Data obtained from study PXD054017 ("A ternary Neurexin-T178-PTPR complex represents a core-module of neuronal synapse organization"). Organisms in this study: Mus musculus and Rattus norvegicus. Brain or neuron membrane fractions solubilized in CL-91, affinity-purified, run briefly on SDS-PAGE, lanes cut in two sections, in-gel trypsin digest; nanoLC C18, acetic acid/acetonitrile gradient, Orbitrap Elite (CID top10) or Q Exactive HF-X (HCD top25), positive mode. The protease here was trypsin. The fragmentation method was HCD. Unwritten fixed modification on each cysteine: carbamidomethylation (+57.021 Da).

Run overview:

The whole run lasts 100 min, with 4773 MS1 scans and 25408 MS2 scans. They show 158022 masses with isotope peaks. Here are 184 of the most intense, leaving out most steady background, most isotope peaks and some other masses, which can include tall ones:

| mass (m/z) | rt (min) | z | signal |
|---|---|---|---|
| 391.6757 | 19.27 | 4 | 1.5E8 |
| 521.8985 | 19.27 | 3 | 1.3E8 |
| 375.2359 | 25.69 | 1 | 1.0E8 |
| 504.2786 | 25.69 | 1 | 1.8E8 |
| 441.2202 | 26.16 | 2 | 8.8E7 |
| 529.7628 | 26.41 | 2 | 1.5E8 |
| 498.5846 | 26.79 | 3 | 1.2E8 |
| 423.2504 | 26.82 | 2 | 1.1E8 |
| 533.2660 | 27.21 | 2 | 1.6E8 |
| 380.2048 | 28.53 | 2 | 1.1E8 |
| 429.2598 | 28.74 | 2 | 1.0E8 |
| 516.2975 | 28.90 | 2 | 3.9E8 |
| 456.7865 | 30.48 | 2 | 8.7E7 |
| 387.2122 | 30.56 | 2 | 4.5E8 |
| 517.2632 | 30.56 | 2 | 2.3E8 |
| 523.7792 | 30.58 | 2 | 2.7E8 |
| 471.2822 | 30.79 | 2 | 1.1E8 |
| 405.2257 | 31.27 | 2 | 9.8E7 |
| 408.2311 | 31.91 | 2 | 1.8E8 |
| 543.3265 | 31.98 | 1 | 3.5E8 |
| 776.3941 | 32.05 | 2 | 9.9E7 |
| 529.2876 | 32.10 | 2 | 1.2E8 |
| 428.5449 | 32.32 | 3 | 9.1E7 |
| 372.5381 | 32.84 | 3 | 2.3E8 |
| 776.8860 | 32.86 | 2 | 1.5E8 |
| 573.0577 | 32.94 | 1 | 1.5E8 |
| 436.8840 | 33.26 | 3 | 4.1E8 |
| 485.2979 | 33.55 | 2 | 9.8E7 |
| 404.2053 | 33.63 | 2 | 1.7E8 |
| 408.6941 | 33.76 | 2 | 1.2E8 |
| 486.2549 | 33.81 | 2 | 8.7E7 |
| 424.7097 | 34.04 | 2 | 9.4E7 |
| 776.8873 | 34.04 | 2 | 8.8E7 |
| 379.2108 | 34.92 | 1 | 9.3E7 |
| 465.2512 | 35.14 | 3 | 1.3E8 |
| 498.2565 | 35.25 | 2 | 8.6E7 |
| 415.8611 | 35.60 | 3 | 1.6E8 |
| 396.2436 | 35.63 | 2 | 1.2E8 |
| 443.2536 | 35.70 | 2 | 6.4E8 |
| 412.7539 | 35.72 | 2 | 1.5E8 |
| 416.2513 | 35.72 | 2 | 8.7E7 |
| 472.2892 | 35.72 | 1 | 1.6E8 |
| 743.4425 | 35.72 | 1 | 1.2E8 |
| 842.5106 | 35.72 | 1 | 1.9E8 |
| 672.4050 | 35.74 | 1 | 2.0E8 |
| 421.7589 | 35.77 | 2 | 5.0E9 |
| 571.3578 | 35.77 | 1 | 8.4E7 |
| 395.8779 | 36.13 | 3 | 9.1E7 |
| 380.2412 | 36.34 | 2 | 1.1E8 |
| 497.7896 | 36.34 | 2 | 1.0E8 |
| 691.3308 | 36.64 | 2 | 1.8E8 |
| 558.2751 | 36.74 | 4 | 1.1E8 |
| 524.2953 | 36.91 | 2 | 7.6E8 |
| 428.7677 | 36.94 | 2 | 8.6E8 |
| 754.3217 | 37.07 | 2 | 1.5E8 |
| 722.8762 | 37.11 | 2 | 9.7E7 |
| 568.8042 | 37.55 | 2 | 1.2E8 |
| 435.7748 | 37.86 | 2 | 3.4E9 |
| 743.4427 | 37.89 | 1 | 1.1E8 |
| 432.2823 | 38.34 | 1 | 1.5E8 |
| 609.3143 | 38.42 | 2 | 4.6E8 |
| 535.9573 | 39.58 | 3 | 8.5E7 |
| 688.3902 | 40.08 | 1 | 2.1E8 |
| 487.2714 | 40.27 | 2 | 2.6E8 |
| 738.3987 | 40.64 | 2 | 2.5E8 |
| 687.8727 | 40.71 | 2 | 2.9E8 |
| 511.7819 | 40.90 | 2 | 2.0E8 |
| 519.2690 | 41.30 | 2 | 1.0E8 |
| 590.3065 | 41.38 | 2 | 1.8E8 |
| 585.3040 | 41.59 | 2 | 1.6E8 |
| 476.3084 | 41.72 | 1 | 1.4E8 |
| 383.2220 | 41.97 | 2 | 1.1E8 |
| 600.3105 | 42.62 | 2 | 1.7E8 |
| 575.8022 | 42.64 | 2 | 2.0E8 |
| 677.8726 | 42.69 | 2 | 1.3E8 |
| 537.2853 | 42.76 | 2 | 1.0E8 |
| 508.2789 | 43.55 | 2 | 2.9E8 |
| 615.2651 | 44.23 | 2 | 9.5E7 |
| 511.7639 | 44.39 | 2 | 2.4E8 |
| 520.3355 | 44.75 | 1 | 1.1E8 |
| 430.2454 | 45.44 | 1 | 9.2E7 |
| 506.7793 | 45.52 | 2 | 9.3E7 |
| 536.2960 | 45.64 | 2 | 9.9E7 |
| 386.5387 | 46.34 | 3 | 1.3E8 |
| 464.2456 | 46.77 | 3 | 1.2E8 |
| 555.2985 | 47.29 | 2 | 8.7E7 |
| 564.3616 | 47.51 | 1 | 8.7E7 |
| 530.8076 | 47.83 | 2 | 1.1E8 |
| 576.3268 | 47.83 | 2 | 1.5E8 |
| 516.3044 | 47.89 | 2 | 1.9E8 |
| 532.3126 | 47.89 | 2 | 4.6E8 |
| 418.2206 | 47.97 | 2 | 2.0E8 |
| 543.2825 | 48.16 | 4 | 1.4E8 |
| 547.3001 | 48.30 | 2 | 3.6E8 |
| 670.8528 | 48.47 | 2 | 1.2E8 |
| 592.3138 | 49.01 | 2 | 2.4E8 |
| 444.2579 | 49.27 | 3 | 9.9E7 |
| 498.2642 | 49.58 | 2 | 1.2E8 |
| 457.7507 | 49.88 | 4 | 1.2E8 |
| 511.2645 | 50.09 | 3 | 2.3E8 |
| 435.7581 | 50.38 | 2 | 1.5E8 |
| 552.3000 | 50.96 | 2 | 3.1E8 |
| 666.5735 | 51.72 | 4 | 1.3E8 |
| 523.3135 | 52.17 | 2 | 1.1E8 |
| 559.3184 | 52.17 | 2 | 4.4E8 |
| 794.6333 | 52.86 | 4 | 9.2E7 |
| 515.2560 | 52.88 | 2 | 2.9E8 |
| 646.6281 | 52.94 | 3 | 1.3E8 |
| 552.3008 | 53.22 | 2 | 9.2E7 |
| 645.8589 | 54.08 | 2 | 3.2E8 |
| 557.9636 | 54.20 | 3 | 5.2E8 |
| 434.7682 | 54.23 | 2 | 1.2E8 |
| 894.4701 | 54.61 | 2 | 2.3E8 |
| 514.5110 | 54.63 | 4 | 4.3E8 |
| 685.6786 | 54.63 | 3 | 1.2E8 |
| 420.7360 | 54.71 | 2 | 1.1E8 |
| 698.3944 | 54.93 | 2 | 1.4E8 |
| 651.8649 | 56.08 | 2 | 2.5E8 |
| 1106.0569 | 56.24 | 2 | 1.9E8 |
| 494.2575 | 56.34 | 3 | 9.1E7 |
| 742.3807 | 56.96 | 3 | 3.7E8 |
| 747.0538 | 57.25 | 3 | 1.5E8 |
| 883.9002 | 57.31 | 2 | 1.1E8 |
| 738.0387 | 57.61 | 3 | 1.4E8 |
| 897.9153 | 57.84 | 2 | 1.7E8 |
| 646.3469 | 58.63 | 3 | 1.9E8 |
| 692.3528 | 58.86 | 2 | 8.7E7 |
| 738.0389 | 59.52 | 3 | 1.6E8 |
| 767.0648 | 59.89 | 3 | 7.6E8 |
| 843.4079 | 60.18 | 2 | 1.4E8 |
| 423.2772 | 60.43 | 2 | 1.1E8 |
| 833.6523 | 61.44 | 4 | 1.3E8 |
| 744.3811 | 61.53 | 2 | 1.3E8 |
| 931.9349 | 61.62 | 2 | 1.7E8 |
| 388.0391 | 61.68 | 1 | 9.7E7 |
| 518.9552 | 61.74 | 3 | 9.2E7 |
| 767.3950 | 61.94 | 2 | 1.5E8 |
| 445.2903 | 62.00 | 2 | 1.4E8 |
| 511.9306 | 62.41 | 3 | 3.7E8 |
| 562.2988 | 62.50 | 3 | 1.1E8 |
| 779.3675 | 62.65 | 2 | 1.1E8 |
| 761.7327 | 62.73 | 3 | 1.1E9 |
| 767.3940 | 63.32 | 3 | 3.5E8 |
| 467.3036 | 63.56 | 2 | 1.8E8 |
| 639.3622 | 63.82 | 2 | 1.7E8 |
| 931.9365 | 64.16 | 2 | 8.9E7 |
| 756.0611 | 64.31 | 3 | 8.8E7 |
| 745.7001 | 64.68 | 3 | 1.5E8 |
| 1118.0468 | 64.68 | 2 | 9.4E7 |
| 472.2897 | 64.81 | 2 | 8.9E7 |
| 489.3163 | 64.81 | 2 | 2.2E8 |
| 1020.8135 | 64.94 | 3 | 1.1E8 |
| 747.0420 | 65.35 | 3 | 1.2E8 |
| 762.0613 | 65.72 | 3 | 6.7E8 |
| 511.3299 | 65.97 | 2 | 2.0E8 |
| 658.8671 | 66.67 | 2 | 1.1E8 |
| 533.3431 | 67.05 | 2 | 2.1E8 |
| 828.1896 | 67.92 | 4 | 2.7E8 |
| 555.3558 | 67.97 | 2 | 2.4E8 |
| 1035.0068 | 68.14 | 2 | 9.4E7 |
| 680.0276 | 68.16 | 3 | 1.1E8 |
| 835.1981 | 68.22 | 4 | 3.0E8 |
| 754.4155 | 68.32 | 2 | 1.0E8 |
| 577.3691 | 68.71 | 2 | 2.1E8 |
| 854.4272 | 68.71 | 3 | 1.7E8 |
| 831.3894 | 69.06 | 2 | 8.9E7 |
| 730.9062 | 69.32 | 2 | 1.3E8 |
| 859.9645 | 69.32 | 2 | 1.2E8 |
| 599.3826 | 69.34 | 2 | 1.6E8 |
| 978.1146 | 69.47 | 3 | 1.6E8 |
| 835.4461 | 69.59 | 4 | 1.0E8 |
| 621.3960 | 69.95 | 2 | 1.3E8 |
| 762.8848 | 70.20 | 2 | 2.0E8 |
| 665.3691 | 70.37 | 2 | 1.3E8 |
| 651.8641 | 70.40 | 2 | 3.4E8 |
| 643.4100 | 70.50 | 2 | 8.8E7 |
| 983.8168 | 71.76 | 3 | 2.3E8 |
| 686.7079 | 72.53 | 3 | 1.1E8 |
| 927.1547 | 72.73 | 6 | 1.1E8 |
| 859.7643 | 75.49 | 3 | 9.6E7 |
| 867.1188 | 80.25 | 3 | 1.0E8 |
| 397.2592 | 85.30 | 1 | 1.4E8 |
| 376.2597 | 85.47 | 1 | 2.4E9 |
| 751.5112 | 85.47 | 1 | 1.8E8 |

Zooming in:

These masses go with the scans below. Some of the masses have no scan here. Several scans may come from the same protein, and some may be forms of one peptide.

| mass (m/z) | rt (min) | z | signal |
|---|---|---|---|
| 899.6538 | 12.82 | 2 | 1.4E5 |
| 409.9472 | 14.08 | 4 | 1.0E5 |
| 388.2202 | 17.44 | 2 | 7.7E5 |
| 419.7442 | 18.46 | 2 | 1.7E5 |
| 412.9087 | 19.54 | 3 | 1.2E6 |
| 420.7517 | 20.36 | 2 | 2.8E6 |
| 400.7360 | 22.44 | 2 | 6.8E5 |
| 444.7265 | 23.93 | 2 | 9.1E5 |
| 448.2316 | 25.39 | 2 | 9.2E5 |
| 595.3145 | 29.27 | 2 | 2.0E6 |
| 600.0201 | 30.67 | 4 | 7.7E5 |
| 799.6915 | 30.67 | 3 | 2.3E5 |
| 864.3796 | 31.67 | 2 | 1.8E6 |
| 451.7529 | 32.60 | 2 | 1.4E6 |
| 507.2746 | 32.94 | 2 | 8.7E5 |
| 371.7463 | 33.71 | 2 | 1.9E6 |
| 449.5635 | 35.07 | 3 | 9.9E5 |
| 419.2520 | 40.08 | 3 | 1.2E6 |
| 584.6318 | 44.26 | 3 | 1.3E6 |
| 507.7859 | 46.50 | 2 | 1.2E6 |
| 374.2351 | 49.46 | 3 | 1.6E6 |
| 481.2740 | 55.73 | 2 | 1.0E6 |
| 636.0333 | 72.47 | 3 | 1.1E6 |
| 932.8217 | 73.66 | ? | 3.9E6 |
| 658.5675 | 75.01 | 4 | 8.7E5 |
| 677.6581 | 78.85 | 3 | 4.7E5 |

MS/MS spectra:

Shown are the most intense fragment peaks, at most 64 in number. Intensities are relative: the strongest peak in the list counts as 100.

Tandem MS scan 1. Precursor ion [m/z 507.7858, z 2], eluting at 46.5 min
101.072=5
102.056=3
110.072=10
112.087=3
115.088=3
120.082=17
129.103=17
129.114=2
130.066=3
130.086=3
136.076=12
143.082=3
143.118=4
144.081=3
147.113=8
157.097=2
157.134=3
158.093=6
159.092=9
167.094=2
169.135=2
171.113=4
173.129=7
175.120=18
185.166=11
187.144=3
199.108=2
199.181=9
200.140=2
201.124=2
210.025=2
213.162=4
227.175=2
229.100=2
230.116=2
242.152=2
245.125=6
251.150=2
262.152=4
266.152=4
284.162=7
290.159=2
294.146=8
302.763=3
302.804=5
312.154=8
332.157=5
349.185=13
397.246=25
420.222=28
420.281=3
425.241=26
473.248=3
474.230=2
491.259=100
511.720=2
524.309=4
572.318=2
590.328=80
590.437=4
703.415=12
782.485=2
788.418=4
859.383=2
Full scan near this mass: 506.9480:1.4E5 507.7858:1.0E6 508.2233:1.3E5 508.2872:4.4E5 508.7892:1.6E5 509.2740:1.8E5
Identified fragments:
175.12 y1 +R
262.15 y2 +S
349.19 y3 +S
420.22 y4 +A
491.26 y5 +A
590.33 y6 +V
703.42 y7 +I
312.15 b3 +[-17.0265]-QSI
425.24 b4 +I
524.31 b5 +V
158.09 y1-NH3
245.13 y2-NH3
332.16 y3-NH3
473.25 y5-H2O
474.23 y5-NH3
572.32 y6-H2O
294.15 b3-H2O
284.16 a3
397.25 a4
115.09 internal AA-CO
143.08 internal AA
143.12 internal VA-CO
171.11 internal VA
173.13 internal SI-CO
185.17 internal IV-CO
199.18 internal II-CO
201.12 internal SI
213.16 internal IV
227.18 internal II
230.12 internal AAS
242.15 internal VAA
101.07 imm(Q)
112.09 imm(R-NH3)
129.11 imm(R)
Proposed sequence: [-17.0265]-QSIIVAASSR, probability 99%
Source protein: FERM, ARHGEF and pleckstrin domain-containing protein 1 (Farp1, F1LYQ8, Rattus norvegicus)

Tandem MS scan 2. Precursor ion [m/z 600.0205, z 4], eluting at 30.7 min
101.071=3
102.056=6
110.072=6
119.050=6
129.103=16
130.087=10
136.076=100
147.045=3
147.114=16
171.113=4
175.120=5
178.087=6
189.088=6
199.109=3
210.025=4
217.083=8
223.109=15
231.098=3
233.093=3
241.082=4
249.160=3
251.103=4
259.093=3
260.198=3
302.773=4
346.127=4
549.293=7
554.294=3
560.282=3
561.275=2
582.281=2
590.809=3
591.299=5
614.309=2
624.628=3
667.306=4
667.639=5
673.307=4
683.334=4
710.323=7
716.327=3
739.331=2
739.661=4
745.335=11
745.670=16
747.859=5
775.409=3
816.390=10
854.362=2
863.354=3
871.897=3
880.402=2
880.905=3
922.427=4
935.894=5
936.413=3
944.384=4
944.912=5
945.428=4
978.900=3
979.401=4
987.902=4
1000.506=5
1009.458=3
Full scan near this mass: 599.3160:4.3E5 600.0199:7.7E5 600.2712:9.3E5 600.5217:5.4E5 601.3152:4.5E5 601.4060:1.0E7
Identified fragments:
147.11 y1 +K
260.20 y2 +I
554.29 y9^2+
683.33 y11^2+ +EE
747.86 y12^2+ +E
816.39 y13^2+ +H
1009.46 y16^2+ +EEQ
673.31 y16^3+
716.33 y17^3+ +E
745.34 y18^3+ +S
251.10 b2 +YS
944.38 b15^2+
129.10 y1-H2O
130.09 y1-NH3
871.90 y14-NH3^2+
233.09 b2-H2O
223.11 a2
171.11 internal PT-CO
189.09 internal SE-CO
199.11 internal PT
217.08 internal SE
231.10 internal EE-CO
241.08 internal EE-H2O
259.09 internal EE
346.13 internal SEE
101.07 imm(Q)
102.06 imm(E)
110.07 imm(H)
136.08 imm(Y)
745.67 y18^3+ isotope
Proposed sequence: YSEEEQHEEEERPTNYSIK, probability 99%
Source protein: Adenomatous polyposis coli protein (Apc, P70478, Rattus norvegicus)

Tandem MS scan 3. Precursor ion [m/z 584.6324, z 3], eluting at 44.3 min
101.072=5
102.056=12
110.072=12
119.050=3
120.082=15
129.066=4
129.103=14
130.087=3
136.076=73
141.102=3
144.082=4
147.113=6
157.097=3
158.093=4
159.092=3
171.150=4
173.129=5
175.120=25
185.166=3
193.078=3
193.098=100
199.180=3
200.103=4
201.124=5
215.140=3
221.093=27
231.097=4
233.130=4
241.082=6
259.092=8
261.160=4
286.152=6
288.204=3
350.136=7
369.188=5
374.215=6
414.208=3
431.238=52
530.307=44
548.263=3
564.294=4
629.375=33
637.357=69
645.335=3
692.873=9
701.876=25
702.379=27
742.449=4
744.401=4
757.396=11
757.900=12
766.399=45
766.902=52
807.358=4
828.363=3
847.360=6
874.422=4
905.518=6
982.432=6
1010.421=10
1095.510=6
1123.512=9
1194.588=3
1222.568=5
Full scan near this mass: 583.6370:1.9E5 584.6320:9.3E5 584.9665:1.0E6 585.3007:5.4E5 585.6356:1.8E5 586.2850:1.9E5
Identified fragments:
175.12 y1 +R
374.22 y3 +AQ
431.24 y4 +G
530.31 y5 +V
629.38 y6 +V
905.52 y8 +YI
637.36 y11^2+ +PDR
701.88 y12^2+ +E
766.40 y13^2+ +E
221.09 b2 +GY
350.14 b3 +E
847.36 b7
1010.42 b8 +Y
1123.51 b9 +I
1222.57 b10 +V
158.09 y1-NH3
286.15 y2-NH3
414.21 y4-NH3
692.87 y12-H2O^2+
757.40 y13-H2O^2+
193.10 a2
982.43 a8
1095.51 a9
1194.59 a10
129.07 internal GA
129.10 internal VG-CO
157.10 internal VG
200.10 internal AQ
231.10 internal EE-CO
241.08 internal EE-H2O
259.09 internal EE
369.19 internal PDR
645.34 internal PDRYI
101.07 imm(Q)
102.06 imm(E)
136.08 imm(Y)
702.38 y12^2+ isotope
757.90 y13-H2O^2+ isotope
766.90 y13^2+ isotope
Proposed sequence: GYEEPDRYIVVGAQR, probability 99%
Source protein: Transferrin receptor protein 1 (Tfrc, Q99376, Rattus norvegicus)

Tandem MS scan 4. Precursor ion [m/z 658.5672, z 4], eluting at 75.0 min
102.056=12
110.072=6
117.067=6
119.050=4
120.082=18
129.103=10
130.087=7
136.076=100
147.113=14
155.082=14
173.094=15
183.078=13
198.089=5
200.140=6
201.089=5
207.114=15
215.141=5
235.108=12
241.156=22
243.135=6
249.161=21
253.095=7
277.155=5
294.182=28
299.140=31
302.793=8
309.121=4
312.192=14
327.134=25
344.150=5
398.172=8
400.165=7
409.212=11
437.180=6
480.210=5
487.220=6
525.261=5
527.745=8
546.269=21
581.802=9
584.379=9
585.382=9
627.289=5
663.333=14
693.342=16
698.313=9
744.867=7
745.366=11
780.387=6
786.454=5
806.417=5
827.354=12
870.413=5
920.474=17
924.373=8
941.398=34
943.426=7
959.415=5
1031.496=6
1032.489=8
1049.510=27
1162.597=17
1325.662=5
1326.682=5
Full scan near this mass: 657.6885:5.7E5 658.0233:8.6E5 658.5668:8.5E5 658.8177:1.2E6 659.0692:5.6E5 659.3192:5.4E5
Identified fragments:
147.11 y1 +K
294.18 y2 +F
409.21 y3 +D
546.27 y4 +H
693.34 y5 +F
806.42 y6 +L
920.47 y7 +N
1049.51 y8 +E
525.26 y8^2+
1162.60 y9 +I
581.80 y9^2+
1325.66 y10 +Y
663.33 y10^2+
744.87 y11^2+ +Y
780.39 y12^2+ +A
201.09 b2 +EA
959.42 b9
480.21 b9^2+
129.10 y1-H2O
130.09 y1-NH3
277.16 y2-NH3
1031.50 y8-H2O
1032.49 y8-NH3
183.08 b2-H2O
327.13 b4-H2O
698.31 b7-H2O
827.35 b8-H2O
941.40 b9-H2O
527.75 b10-H2O^2+
102.06 a1
173.09 a2
207.11 internal AY-CO
215.14 internal IE-CO
235.11 internal AY
243.14 internal IE
253.10 internal HD
398.17 internal AYY
400.17 internal FHD
487.22 internal KDEN
110.07 imm(H)
120.08 imm(F)
136.08 imm(Y)
745.37 y11^2+ isotope
Proposed sequence: EAGSQKDENLAYYIENLFHDFK, probability 99%
Source protein: Transferrin receptor protein 1 (Tfrc, Q99376, Rattus norvegicus)

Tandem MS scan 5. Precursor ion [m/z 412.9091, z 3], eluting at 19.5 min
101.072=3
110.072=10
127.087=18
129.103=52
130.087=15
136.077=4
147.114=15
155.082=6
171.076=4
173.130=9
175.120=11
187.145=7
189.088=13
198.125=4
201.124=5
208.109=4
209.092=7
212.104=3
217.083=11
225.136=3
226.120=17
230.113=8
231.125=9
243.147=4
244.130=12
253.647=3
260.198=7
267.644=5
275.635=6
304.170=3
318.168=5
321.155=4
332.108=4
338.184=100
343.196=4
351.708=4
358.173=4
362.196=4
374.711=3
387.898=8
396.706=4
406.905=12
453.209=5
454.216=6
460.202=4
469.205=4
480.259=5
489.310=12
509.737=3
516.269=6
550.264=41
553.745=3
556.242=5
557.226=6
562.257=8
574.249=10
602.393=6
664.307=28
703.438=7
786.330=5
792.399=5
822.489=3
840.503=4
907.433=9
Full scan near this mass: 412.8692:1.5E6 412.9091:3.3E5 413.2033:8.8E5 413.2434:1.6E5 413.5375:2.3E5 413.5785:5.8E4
Identified fragments:
147.11 y1 +K
260.20 y2 +I
489.31 y4 +TQ
602.39 y5 +L
703.44 y6 +T
840.50 y7 +H
155.08 b2 +GP
267.64 b5^2+ +NKH
318.17 b6^2+ +T
374.71 b7^2+ +L
129.10 y1-H2O
130.09 y1-NH3
822.49 y7-H2O
516.27 b5-H2O
480.26 b9-H2O^2+
127.09 a2
406.91 p-H2O^3+
101.07 imm(Q)
110.07 imm(H)
Proposed sequence: GPNKHTLTQIK, probability 99%
Source protein: T-complex protein 1 subunit zeta (Cct6a, P80317, Mus musculus)
Probably mixed in: ISEDKNPDYR, charge 3, m/z 412.87; its peaks: y1 175.12, b2 201.12, y2 338.18, y3 453.21, y4 550.26, y5 664.31, y6 792.40, y7 907.43

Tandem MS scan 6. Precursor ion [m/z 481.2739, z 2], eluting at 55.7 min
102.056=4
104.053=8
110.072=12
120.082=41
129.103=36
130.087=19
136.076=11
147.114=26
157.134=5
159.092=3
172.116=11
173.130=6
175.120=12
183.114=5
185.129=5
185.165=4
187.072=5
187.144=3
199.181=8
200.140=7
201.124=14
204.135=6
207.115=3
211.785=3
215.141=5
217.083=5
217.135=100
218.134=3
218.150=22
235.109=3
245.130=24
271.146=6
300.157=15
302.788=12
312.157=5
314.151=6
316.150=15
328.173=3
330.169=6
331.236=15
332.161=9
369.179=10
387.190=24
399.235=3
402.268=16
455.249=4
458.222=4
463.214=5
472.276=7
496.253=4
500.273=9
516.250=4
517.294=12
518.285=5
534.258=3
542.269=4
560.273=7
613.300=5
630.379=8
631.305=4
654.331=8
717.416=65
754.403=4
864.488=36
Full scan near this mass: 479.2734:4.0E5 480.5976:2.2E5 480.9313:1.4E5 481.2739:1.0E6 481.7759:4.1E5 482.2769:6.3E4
Identified fragments:
147.11 y1 +K
218.15 y2 +A
331.24 y3 +L
402.27 y4 +A
517.29 y5 +D
630.38 y6 +L
717.42 y7 +S
864.49 y8 +F
245.13 b2 +PF
332.16 b3 +S
560.27 b5 +LD
631.31 b6 +A
129.10 y1-H2O
130.09 y1-NH3
200.14 y2-H2O
201.12 y2-NH3
500.27 y5-NH3
314.15 b3-H2O
542.27 b5-H2O
613.30 b6-H2O
217.14 a2
157.13 internal AL-CO
185.13 internal AL
187.07 internal DA
207.12 internal FS-CO
235.11 internal FS
300.16 internal LDA
316.15 internal SLD
387.19 internal SLDA
120.08 imm(F)
Proposed sequence: PFSLDALAK, probability 99%
Source protein: T-complex protein 1 subunit zeta (Cct6a, P80317, Mus musculus)

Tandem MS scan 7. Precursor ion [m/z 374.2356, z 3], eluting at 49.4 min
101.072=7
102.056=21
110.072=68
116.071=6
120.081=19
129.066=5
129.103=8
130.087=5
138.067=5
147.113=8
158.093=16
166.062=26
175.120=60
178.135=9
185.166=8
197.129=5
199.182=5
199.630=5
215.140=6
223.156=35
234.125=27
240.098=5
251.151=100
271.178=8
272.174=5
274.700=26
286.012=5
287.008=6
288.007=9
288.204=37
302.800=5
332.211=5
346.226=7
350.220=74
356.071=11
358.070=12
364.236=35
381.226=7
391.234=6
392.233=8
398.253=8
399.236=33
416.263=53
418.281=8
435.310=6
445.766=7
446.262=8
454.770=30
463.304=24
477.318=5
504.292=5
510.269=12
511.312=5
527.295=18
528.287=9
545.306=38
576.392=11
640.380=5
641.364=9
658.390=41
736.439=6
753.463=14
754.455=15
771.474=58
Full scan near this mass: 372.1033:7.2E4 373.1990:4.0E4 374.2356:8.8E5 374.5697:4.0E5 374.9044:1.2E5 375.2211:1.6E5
Identified fragments:
175.12 y1 +R
288.20 y2 +I
416.26 y3 +Q
545.31 y4 +E
658.39 y5 +L
771.47 y6 +L
454.77 y7^2+ +H
511.31 y8^2+ +L
350.22 b3 +VLH
463.30 b4 +L
576.39 b5 +L
158.09 y1-NH3
271.18 y2-NH3
398.25 y3-H2O
399.24 y3-NH3
527.30 y4-H2O
640.38 y5-H2O
641.36 y5-NH3
753.46 y6-H2O
754.46 y6-NH3
445.77 y7-H2O^2+
446.26 y7-NH3^2+
332.21 b3-H2O
185.17 a2
435.31 a4
223.16 internal LH-CO
251.15 internal LH
364.24 internal LHL
477.32 internal LHLL
101.07 imm(Q)
102.06 imm(E)
110.07 imm(H)
Proposed sequence: VLHLLEQIR, probability 99%
Source protein: Adenomatous polyposis coli protein (Apc, P70478, Rattus norvegicus)

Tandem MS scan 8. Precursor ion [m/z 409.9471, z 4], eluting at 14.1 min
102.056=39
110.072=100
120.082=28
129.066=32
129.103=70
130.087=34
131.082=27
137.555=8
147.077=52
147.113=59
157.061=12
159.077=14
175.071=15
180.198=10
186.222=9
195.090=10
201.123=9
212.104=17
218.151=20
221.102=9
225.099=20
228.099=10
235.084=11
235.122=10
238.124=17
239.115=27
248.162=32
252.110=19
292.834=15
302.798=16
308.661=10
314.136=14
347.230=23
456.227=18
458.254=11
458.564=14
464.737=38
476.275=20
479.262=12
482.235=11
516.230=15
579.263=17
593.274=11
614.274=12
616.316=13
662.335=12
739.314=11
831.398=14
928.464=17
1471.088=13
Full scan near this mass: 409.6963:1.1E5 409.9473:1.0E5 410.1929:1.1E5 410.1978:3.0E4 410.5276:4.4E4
Identified fragments:
147.11 y1 +K
218.15 y2 +A
479.26 y4 +NF
616.32 y5 +H
308.66 y5^2+
928.46 y8 +PNT
464.74 y8^2+
175.07 b2 +SS
579.26 b11^2+
129.10 y1-H2O
130.09 y1-NH3
201.12 y2-NH3
456.23 y8-NH3^2+
157.06 b2-H2O
228.10 b3-H2O
147.08 a2
131.08 internal SA-CO
159.08 internal SA
212.10 internal PN
221.10 internal HT-H2O
225.10 internal SH
239.12 internal HT
252.11 internal HN
110.07 imm(H)
120.08 imm(F)
Proposed sequence: SSASHTHPNTHNFAK as its M+1 isotope, probability 99%
Source protein: Adenomatous polyposis coli protein (Apc, P70478, Rattus norvegicus)

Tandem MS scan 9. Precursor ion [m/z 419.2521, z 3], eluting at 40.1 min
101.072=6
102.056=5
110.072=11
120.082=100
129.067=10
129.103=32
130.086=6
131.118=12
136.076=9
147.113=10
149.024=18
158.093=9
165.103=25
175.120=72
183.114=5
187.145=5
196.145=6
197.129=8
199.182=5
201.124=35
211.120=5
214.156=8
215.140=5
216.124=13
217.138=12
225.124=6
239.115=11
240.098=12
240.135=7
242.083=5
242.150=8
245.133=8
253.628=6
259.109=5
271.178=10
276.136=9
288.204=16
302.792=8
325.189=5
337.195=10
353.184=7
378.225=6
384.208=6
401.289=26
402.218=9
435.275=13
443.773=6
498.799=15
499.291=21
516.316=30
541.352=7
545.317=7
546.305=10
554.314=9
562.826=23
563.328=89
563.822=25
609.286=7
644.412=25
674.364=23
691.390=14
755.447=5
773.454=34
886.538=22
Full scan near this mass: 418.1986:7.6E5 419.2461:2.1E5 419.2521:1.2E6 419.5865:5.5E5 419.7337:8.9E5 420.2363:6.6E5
Identified fragments:
175.12 y1 +R
288.20 y2 +L
401.29 y3 +I
516.32 y4 +D
644.41 y5 +K
773.45 y6 +E
886.54 y7 +I
443.77 y7^2+
242.15 b2 +IQ
158.09 y1-NH3
271.18 y2-NH3
499.29 y4-NH3
755.45 y6-H2O
378.23 y6-H2O^2+
498.80 y8-H2O^2+
562.83 y9-H2O^2+
225.12 b2-NH3
353.18 b3-NH3
214.16 a2
101.07 imm(Q)
102.06 imm(E)
Proposed sequence: IQQIEKDILR, probability 99%
Source protein: Adenomatous polyposis coli protein (Apc, P70478, Rattus norvegicus)

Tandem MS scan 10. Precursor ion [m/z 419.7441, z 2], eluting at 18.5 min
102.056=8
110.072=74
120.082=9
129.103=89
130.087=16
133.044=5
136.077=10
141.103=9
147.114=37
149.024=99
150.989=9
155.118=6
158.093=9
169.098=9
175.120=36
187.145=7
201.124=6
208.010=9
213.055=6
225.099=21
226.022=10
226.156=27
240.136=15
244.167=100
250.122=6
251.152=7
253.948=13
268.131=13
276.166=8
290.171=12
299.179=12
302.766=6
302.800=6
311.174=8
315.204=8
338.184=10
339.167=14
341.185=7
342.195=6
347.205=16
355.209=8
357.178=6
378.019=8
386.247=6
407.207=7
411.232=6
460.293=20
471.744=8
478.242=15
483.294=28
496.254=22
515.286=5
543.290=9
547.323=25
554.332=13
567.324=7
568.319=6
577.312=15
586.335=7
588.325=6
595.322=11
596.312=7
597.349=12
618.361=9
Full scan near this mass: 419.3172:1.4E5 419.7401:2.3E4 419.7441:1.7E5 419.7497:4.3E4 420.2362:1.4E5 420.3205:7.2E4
Identified fragments:
147.11 y1 +K
244.17 y2 +P
225.10 b2 +HS
338.18 b3 +I
496.25 b5 +SA
595.32 b6 +V
129.10 y1-H2O
130.09 y1-NH3
226.16 y2-H2O
483.29 y5-H2O
407.21 b4-H2O
478.24 b5-H2O
577.31 b6-H2O
567.32 a6
411.23 p-NH3^2+
110.07 imm(H)
Proposed sequence: HSISAVPK, probability 95%
Source protein: Semaphorin-6D (Sema6d, Q76KF0, Mus musculus)
Probably mixed in: RKEEPASLATR, charge 3, m/z 419.90; its peaks: y1 175.12, y2 276.17, y3 347.21, y4 460.29, b4 543.29, y5 547.32, y6 618.36

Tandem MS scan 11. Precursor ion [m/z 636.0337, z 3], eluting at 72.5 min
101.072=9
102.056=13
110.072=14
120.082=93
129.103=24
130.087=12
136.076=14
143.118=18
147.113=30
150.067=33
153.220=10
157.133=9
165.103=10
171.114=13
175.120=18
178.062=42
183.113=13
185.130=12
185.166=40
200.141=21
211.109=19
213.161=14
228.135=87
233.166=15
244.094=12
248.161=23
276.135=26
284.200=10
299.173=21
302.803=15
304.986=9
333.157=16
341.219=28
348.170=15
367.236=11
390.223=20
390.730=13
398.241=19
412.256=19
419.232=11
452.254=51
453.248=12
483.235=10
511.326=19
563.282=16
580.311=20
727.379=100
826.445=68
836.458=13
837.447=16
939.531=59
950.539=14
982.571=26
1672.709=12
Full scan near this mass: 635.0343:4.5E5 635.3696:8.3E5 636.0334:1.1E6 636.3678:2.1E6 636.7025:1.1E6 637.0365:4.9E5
Identified fragments:
147.11 y1 +K
248.16 y2 +T
452.25 y4 +GF
580.31 y5 +Q
727.38 y6 +F
826.45 y7 +V
939.53 y8 +L
228.14 b2 +IN
341.22 b3 +L
412.26 b4 +A
511.33 b5 +V
129.10 y1-H2O
130.09 y1-NH3
563.28 y5-NH3
211.11 b2-NH3
836.46 b9-H2O
837.45 b9-NH3
950.54 b10-NH3
200.14 a2
143.12 internal AV-CO
157.13 internal LA-CO
171.11 internal AV
185.13 internal LA
185.17 internal LV-CO
213.16 internal LV
276.14 internal FQ
284.20 internal LAV
299.17 internal NLA
333.16 internal FQG
398.24 internal NLAV
101.07 imm(Q)
120.08 imm(F)
Proposed sequence: INLAVANTGILVFQGFTK, probability 99%
Source protein: FERM, ARHGEF and pleckstrin domain-containing protein 1 (Farp1, F1LYQ8, Rattus norvegicus)

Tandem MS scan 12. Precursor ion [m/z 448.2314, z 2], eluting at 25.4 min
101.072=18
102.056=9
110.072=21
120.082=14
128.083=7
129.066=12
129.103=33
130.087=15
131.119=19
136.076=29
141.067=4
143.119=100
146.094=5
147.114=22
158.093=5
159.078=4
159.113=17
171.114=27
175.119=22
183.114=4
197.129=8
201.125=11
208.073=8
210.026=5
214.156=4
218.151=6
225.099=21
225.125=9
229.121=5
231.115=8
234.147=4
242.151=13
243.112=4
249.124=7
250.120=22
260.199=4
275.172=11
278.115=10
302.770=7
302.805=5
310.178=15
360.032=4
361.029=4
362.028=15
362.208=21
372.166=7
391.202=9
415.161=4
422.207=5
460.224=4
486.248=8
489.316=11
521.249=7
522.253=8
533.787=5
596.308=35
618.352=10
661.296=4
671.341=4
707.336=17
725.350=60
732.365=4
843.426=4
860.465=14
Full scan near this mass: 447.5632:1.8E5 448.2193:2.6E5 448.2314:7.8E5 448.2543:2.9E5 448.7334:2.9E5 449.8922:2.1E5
Identified fragments:
147.11 y1 +K
218.15 y2 +A
275.17 y3 +G
362.21 y4 +S
225.13 y5^2+ +S
596.31 y6 +F
725.35 y7 +E
171.11 b2 +AV
129.10 y1-H2O
130.09 y1-NH3
201.13 y2-NH3
707.34 y7-H2O
143.12 a2
101.07 internal GA-CO
129.07 internal GA
229.12 internal VE
102.06 imm(E)
120.08 imm(F)
Proposed sequence: AVEFSSGAK, probability 99%
Source protein: Adenomatous polyposis coli protein (Apc, P70478, Rattus norvegicus)

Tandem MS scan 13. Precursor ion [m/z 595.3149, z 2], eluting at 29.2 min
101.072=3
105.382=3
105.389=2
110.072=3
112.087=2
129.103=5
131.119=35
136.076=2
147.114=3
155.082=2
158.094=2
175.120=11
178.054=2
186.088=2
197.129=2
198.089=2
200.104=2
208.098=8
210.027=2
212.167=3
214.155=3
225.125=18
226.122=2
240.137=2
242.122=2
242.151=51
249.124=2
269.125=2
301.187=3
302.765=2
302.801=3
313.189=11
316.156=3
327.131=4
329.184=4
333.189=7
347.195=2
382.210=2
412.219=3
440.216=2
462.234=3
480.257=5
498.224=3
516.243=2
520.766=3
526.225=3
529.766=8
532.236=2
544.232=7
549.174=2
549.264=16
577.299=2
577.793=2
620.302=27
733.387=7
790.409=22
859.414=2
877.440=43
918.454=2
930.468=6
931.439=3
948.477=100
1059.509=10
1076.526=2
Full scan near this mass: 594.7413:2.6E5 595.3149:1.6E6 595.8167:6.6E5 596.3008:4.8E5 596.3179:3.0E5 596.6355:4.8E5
Identified fragments:
175.12 y1 +R
333.19 y3 +SA
462.23 y4 +E
549.26 y5 +S
620.30 y6 +A
733.39 y7 +L
790.41 y8 +G
877.44 y9 +S
948.48 y10 +A
242.15 b2 +LQ
313.19 b3 +A
158.09 y1-NH3
532.24 y5-NH3
930.47 y10-H2O
1059.51 y11-NH3
529.77 y11-H2O^2+
225.13 b2-NH3
382.21 b4-H2O
440.22 b5-NH3
214.16 a2
200.10 internal QA
329.18 internal ASGL
101.07 imm(Q)
112.09 imm(R-NH3)
Proposed sequence: LQASGLASESAR, probability 99%
Source protein: Adenomatous polyposis coli protein (Apc, P70478, Rattus norvegicus)

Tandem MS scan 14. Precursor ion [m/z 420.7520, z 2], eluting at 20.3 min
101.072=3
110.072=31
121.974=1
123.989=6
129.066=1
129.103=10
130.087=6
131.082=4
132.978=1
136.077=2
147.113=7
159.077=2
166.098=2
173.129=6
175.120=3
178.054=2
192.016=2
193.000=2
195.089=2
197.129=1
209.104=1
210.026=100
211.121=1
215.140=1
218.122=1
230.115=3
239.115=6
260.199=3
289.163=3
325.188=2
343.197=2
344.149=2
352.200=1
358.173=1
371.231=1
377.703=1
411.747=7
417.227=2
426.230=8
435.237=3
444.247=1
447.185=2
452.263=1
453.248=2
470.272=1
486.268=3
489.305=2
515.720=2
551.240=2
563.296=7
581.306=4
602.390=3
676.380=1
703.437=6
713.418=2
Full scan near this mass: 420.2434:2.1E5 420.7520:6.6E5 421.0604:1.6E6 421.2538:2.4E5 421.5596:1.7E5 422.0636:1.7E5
Relative to scan 5, the neutral mass is about 396.22 Da lighter. The peaks in common include scan 5's y1, y2, y4, y5 and y6.
Identified fragments:
147.11 y1 +K
260.20 y2 +I
489.31 y4 +TQ
602.39 y5 +L
703.44 y6 +T
239.12 b2 +HT
352.20 b3 +L
453.25 b4 +T
581.31 b5 +Q
129.10 y1-H2O
130.09 y1-NH3
371.23 y3-NH3
435.24 b4-H2O
218.12 b4-H2O^2+
563.30 b5-H2O
676.38 b6-H2O
211.12 a2
411.75 p-H2O^2+
325.19 internal LTQ-H2O
343.20 internal LTQ
444.25 internal TLTQ
101.07 imm(Q)
110.07 imm(H)
Proposed sequence: HTLTQIK, probability 99%
Source protein: T-complex protein 1 subunit zeta (Cct6a, P80317, Mus musculus)

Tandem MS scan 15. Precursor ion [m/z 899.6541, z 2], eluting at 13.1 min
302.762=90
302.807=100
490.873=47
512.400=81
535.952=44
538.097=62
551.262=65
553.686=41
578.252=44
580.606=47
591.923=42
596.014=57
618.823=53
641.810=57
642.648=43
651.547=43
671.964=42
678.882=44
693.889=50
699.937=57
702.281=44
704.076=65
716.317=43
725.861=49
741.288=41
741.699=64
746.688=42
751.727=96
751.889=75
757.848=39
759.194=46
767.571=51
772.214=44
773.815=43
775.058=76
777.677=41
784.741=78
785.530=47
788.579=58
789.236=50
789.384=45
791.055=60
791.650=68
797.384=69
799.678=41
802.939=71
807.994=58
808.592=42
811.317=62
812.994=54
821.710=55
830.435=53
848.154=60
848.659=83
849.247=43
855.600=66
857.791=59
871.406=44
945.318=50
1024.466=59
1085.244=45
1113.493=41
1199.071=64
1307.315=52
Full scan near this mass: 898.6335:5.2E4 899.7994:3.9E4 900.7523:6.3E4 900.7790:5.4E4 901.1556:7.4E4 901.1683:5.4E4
Identified fragments: -
Proposed sequence: none found

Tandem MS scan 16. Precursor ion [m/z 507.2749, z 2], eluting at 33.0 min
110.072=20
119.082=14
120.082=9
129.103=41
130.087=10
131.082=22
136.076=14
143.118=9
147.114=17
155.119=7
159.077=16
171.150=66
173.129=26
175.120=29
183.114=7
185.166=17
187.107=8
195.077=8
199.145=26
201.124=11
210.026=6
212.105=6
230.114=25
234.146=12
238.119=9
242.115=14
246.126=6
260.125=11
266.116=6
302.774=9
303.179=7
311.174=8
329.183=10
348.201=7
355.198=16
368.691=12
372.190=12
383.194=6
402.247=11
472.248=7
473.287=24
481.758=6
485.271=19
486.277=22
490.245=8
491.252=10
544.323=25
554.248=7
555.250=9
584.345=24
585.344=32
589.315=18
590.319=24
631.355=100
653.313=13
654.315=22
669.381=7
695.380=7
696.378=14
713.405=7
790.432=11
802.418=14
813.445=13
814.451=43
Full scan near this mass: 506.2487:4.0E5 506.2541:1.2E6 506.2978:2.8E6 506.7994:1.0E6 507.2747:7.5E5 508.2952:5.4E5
Identified fragments:
175.12 y1 +R
303.18 y2 +Q
402.25 y3 +V
473.29 y4 +A
544.32 y5 +A
631.36 y6 +S
383.19 b4
713.41 y7-NH3
195.08 b2-H2O
266.12 b3-H2O
355.20 a4
212.11 internal SAA-H2O
230.11 internal SAA
329.18 internal AVSA
Proposed sequence: [-17.0265]-QTAVSAAVQR, probability 99%
Source protein: Adenomatous polyposis coli protein (Apc, P70478, Rattus norvegicus)

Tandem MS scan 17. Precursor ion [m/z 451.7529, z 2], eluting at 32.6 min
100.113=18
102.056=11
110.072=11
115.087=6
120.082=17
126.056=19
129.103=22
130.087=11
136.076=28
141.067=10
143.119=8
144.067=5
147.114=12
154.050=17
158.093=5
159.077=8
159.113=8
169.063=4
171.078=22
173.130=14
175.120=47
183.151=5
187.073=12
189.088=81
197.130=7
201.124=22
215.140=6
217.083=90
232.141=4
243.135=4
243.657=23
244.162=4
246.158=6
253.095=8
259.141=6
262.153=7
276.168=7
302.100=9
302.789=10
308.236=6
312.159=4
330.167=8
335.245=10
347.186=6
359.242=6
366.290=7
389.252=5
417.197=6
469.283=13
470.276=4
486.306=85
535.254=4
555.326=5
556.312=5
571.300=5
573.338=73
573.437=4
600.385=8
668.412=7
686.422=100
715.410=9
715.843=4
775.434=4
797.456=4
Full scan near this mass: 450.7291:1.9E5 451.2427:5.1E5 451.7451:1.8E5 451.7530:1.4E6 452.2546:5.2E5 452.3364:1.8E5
Identified fragments:
175.12 y1 +R
276.17 y2 +T
389.25 y3 +I
486.31 y4 +P
243.66 y4^2+
573.34 y5 +S
686.42 y6 +L
217.08 b2 +SE
330.17 b3 +L
417.20 b4 +S
158.09 y1-NH3
259.14 y2-NH3
469.28 y4-NH3
555.33 y5-H2O
556.31 y5-NH3
668.41 y6-H2O
797.46 y7-H2O
312.16 b3-H2O
189.09 a2
173.13 internal LS-CO
197.13 internal IT-H2O
201.12 internal LS
215.14 internal IT
243.14 internal EL
102.06 imm(E)
Proposed sequence: SELSPITR, probability 99%
Source protein: Adenomatous polyposis coli protein (Apc, P70478, Rattus norvegicus)

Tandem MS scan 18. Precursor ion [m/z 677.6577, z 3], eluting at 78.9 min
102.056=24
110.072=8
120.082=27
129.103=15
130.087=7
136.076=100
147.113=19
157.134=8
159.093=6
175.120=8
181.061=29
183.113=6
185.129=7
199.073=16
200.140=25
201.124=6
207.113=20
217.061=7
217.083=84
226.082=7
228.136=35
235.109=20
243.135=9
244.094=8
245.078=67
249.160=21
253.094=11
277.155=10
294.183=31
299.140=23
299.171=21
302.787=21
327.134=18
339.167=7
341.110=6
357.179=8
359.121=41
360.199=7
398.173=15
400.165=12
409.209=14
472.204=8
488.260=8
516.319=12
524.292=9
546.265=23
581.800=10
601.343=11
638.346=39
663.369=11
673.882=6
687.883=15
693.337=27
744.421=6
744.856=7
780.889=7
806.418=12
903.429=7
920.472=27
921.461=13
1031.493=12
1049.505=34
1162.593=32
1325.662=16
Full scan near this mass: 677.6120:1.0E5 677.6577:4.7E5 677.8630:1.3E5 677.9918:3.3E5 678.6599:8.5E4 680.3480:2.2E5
Against scan 4, the neutral mass is about 600.29 Da lighter. The peaks in common include that scan's y5, y6, y7, y8, y9, y9^2+, y10 and y11^2+. Shifted by that mass: scan 4's b9 to 359.12 (b3 here).
Identified fragments:
147.11 y1 +K
294.18 y2 +F
409.21 y3 +D
546.27 y4 +H
693.34 y5 +F
806.42 y6 +L
920.47 y7 +N
1049.51 y8 +E
1162.59 y9 +I
581.80 y9^2+
1325.66 y10 +Y
744.86 y11^2+ +Y
245.08 b2 +DE
359.12 b3 +N
472.20 b4 +L
129.10 y1-H2O
130.09 y1-NH3
277.16 y2-NH3
903.43 y7-NH3
1031.49 y8-H2O
341.11 b3-H2O
217.08 a2
157.13 internal LA-CO
185.13 internal LA
200.14 internal NL-CO
207.11 internal AY-CO
226.08 internal EN-H2O
228.14 internal NL
235.11 internal AY
243.14 internal IE
244.09 internal EN
253.09 internal HD
299.14 internal YY-CO
299.17 internal NLA
327.13 internal YY
339.17 internal ENL-H2O
357.18 internal ENL
398.17 internal AYY
400.17 internal FHD
102.06 imm(E)
110.07 imm(H)
120.08 imm(F)
136.08 imm(Y)
Proposed sequence: DENLAYYIENLFHDFK, probability 99%
Source protein: Transferrin receptor protein 1 (Tfrc, Q99376, Rattus norvegicus)

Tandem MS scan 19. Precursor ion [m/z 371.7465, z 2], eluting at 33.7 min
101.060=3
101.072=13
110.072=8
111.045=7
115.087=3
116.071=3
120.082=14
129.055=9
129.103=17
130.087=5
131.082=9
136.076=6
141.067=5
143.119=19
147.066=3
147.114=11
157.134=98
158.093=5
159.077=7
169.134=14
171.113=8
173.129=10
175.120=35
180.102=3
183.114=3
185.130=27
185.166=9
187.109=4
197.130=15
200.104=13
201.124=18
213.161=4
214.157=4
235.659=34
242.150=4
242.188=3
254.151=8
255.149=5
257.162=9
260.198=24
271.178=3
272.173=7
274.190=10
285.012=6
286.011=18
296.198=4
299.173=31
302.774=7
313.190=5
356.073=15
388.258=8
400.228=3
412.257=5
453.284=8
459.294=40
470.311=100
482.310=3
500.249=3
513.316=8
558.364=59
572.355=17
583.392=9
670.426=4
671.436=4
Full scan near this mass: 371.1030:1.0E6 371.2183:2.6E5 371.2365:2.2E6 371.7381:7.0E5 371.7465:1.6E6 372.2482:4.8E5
Identified fragments:
147.11 y1 +K
260.20 y2 +L
388.26 y3 +Q
459.29 y4 +A
558.36 y5 +V
185.13 b2 +AL
129.10 y1-H2O
130.09 y1-NH3
242.19 y2-H2O
157.13 a2
299.17 internal VAQ
313.19 internal AQL
412.26 internal LVAQ
101.07 imm(Q)
Proposed sequence: ALVAQLK, probability 99%
Source protein: Adenomatous polyposis coli protein (Apc, P70478, Rattus norvegicus)

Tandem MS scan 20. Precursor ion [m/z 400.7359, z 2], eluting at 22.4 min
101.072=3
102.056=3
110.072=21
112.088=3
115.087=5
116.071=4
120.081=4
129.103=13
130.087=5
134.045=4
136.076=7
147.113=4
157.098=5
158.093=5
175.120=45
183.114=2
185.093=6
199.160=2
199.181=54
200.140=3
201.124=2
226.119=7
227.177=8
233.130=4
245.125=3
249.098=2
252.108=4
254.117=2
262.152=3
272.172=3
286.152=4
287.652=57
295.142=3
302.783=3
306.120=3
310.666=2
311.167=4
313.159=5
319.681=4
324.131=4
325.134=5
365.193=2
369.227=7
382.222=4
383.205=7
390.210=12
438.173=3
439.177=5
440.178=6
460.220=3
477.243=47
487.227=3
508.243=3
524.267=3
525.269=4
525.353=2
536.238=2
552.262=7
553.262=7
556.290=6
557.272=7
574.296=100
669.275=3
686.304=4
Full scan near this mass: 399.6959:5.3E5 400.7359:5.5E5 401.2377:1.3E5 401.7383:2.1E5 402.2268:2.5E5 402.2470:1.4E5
Identified fragments:
175.12 y1 +R
262.15 y2 +S
390.21 y3 +Q
477.24 y4 +S
574.30 y5 +P
287.65 y5^2+
227.18 b2 +LL
158.09 y1-NH3
245.13 y2-NH3
460.22 y4-NH3
556.29 y5-H2O
557.27 y5-NH3
199.18 a2
157.10 internal PS-CO
185.09 internal PS
101.07 imm(Q)
112.09 imm(R-NH3)
Proposed sequence: LLPSQSR, probability 99%
Source protein: Adenomatous polyposis coli protein (Apc, P70478, Rattus norvegicus)

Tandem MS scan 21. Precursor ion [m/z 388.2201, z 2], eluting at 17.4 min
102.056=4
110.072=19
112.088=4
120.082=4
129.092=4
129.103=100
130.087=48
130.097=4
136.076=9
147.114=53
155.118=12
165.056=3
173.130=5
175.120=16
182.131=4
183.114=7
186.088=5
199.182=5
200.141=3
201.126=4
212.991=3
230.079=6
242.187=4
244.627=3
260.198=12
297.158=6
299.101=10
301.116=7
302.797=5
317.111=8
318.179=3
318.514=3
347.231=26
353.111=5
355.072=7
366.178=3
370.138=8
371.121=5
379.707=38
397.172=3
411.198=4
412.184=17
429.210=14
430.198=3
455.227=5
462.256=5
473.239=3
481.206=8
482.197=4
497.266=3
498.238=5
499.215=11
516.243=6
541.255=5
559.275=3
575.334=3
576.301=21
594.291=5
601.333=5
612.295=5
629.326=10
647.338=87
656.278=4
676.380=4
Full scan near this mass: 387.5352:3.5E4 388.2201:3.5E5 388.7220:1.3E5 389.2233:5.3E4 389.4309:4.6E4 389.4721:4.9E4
Identified fragments:
147.11 y1 +K
260.20 y2 +L
347.23 y3 +S
462.26 y4 +D
576.30 y5 +N
647.34 y6 +A
200.14 b2 +KA
429.21 b4 +ND
516.24 b5 +S
629.33 b6 +L
129.10 y1-H2O
130.09 y1-NH3
242.19 y2-H2O
559.28 y5-NH3
182.13 b2-H2O
183.11 b2-NH3
297.16 b3-NH3
411.20 b4-H2O
412.18 b4-NH3
498.24 b5-H2O
499.22 b5-NH3
612.30 b6-NH3
601.33 a6
379.71 p-NH3^2+
173.13 internal SL-CO
186.09 internal AN
201.13 internal SL
230.08 internal ND
299.10 internal NDS-H2O
301.12 internal AND
317.11 internal NDS
430.20 internal NDSL
Proposed sequence: KANDSLK, probability 65%; or KANDLSK, probability 5%
These differ by one swap of neighbours.

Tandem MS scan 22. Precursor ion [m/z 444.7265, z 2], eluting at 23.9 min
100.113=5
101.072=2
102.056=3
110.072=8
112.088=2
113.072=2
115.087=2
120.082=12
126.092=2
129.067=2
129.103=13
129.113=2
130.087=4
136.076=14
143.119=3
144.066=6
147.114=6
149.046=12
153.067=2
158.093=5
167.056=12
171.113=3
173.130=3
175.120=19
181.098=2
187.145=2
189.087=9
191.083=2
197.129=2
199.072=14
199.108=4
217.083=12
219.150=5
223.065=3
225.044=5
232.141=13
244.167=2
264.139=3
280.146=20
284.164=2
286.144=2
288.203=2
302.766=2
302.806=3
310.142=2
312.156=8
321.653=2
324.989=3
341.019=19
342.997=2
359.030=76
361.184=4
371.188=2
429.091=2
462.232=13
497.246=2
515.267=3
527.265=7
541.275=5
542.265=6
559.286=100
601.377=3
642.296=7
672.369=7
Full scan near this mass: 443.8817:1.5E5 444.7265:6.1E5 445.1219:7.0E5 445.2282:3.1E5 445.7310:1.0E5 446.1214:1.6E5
Identified fragments:
175.12 y1 +R
232.14 y2 +G
361.18 y3 +E
462.23 y4 +T
559.29 y5 +P
280.15 y5^2+
672.37 y6 +I
217.08 b2 +DT
158.09 y1-NH3
541.28 y5-H2O
199.07 b2-H2O
312.16 b3-H2O
189.09 a2
171.11 internal PT-CO
181.10 internal PT-H2O
199.11 internal PT
102.06 imm(E)
112.09 imm(R-NH3)
129.11 imm(R)
Proposed sequence: DTIPTEGR, probability 99%
Source protein: Adenomatous polyposis coli protein (Apc, P70478, Rattus norvegicus)

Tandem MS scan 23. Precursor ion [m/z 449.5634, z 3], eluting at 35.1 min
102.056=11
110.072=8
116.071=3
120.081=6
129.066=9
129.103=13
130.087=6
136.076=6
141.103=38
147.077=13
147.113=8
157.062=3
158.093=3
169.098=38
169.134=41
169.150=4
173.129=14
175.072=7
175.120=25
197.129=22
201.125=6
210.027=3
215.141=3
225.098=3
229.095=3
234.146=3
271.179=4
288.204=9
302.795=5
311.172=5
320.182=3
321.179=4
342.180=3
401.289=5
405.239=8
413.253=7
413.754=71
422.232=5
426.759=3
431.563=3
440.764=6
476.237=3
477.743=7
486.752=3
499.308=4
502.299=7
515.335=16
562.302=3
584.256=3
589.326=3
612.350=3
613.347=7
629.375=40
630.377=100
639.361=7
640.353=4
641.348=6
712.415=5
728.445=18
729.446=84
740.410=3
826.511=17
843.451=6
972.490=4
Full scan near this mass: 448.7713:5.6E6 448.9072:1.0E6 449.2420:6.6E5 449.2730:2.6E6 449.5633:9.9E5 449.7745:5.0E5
Identified fragments:
147.11 y1 +K
502.30 y4 +NQL
639.36 y5 +H
320.18 y5^2+
843.45 y7 +GF
422.23 y7^2+
972.49 y8 +E
486.75 y8^2+
175.07 b2 +SS
129.10 y1-H2O
130.09 y1-NH3
477.74 y8-H2O^2+
157.06 b2-H2O
147.08 a2
102.06 imm(E)
110.07 imm(H)
120.08 imm(F)
Proposed sequence: SSSLEGFHNQLK, probability 90%
Source protein: GRB2-associated binding protein 1 (Gab1, A0ABK0M2Z7, Rattus norvegicus)
Probably mixed in: APVNNLIR, charge 2, m/z 448.77; its peaks: b2 169.10, y1 175.12, y2 288.20, y3 401.29, y4 515.34, y5 629.38, y6 728.45

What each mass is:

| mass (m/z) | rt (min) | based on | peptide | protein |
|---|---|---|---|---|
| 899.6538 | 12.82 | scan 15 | no label | - |
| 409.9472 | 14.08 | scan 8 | SSASHTHPNTHNFAK as its M+1 isotope | Apc |
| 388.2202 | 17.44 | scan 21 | KANDSLK (uncertain) | - |
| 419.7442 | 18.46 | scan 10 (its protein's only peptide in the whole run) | HSISAVPK | Sema6d (rests on one peptide) |
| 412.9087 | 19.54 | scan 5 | GPNKHTLTQIK | Cct6a |
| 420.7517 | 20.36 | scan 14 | HTLTQIK | Cct6a |
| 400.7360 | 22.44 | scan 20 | LLPSQSR | Apc |
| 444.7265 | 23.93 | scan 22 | DTIPTEGR | Apc |
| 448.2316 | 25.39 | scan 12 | AVEFSSGAK | Apc |
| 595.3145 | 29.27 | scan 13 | LQASGLASESAR | Apc |
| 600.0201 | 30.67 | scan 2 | YSEEEQHEEEERPTNYSIK | Apc |
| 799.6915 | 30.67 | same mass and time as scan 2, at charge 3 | YSEEEQHEEEERPTNYSIK | Apc |
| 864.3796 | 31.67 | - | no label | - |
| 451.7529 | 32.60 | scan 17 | SELSPITR | Apc |
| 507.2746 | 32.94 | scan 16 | [-17.0265]-QTAVSAAVQR | Apc |
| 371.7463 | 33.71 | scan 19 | ALVAQLK | Apc |
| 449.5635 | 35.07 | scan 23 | SSSLEGFHNQLK | Gab1 |
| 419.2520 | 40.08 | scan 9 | IQQIEKDILR | Apc |
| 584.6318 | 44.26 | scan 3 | GYEEPDRYIVVGAQR | Tfrc |
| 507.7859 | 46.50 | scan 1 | [-17.0265]-QSIIVAASSR | Farp1 |
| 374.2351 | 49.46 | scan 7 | VLHLLEQIR | Apc |
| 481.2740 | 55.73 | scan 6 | PFSLDALAK | Cct6a |
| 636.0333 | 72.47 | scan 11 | INLAVANTGILVFQGFTK | Farp1 |
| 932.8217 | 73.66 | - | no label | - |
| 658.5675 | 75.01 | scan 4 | EAGSQKDENLAYYIENLFHDFK | Tfrc |
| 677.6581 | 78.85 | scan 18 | DENLAYYIENLFHDFK | Tfrc |

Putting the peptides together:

- Scans 1 and 11: 2 peptides of FERM, ARHGEF and pleckstrin domain-containing protein 1 (Farp1, F1LYQ8, Rattus norvegicus). These scans cover residues 240-257 and 836-845 of its 1049 residues.
- Scans 2, 7, 8, 9, 12, 13, 16, 17, 19, 20 and 22: 11 peptides of Adenomatous polyposis coli protein (Apc, P70478, Rattus norvegicus). These scans cover residues 219-228, 404-412, 526-532, 923-937, 1145-1163, 1334-1345, 1348-1356, 1468-1477, 1615-1621, 1686-1693 and 2280-2287 of its 2842 residues.
- Scans 3, 4 and 18: 3 peptides of Transferrin receptor protein 1 (Tfrc, Q99376, Rattus norvegicus). These scans cover residues 158-179 and 396-410 of its 761 residues.
- Scans 5, 6 and 14: 3 peptides of T-complex protein 1 subunit zeta (Cct6a, P80317, Mus musculus). These scans cover residues 299-307 and 378-388 of its 531 residues.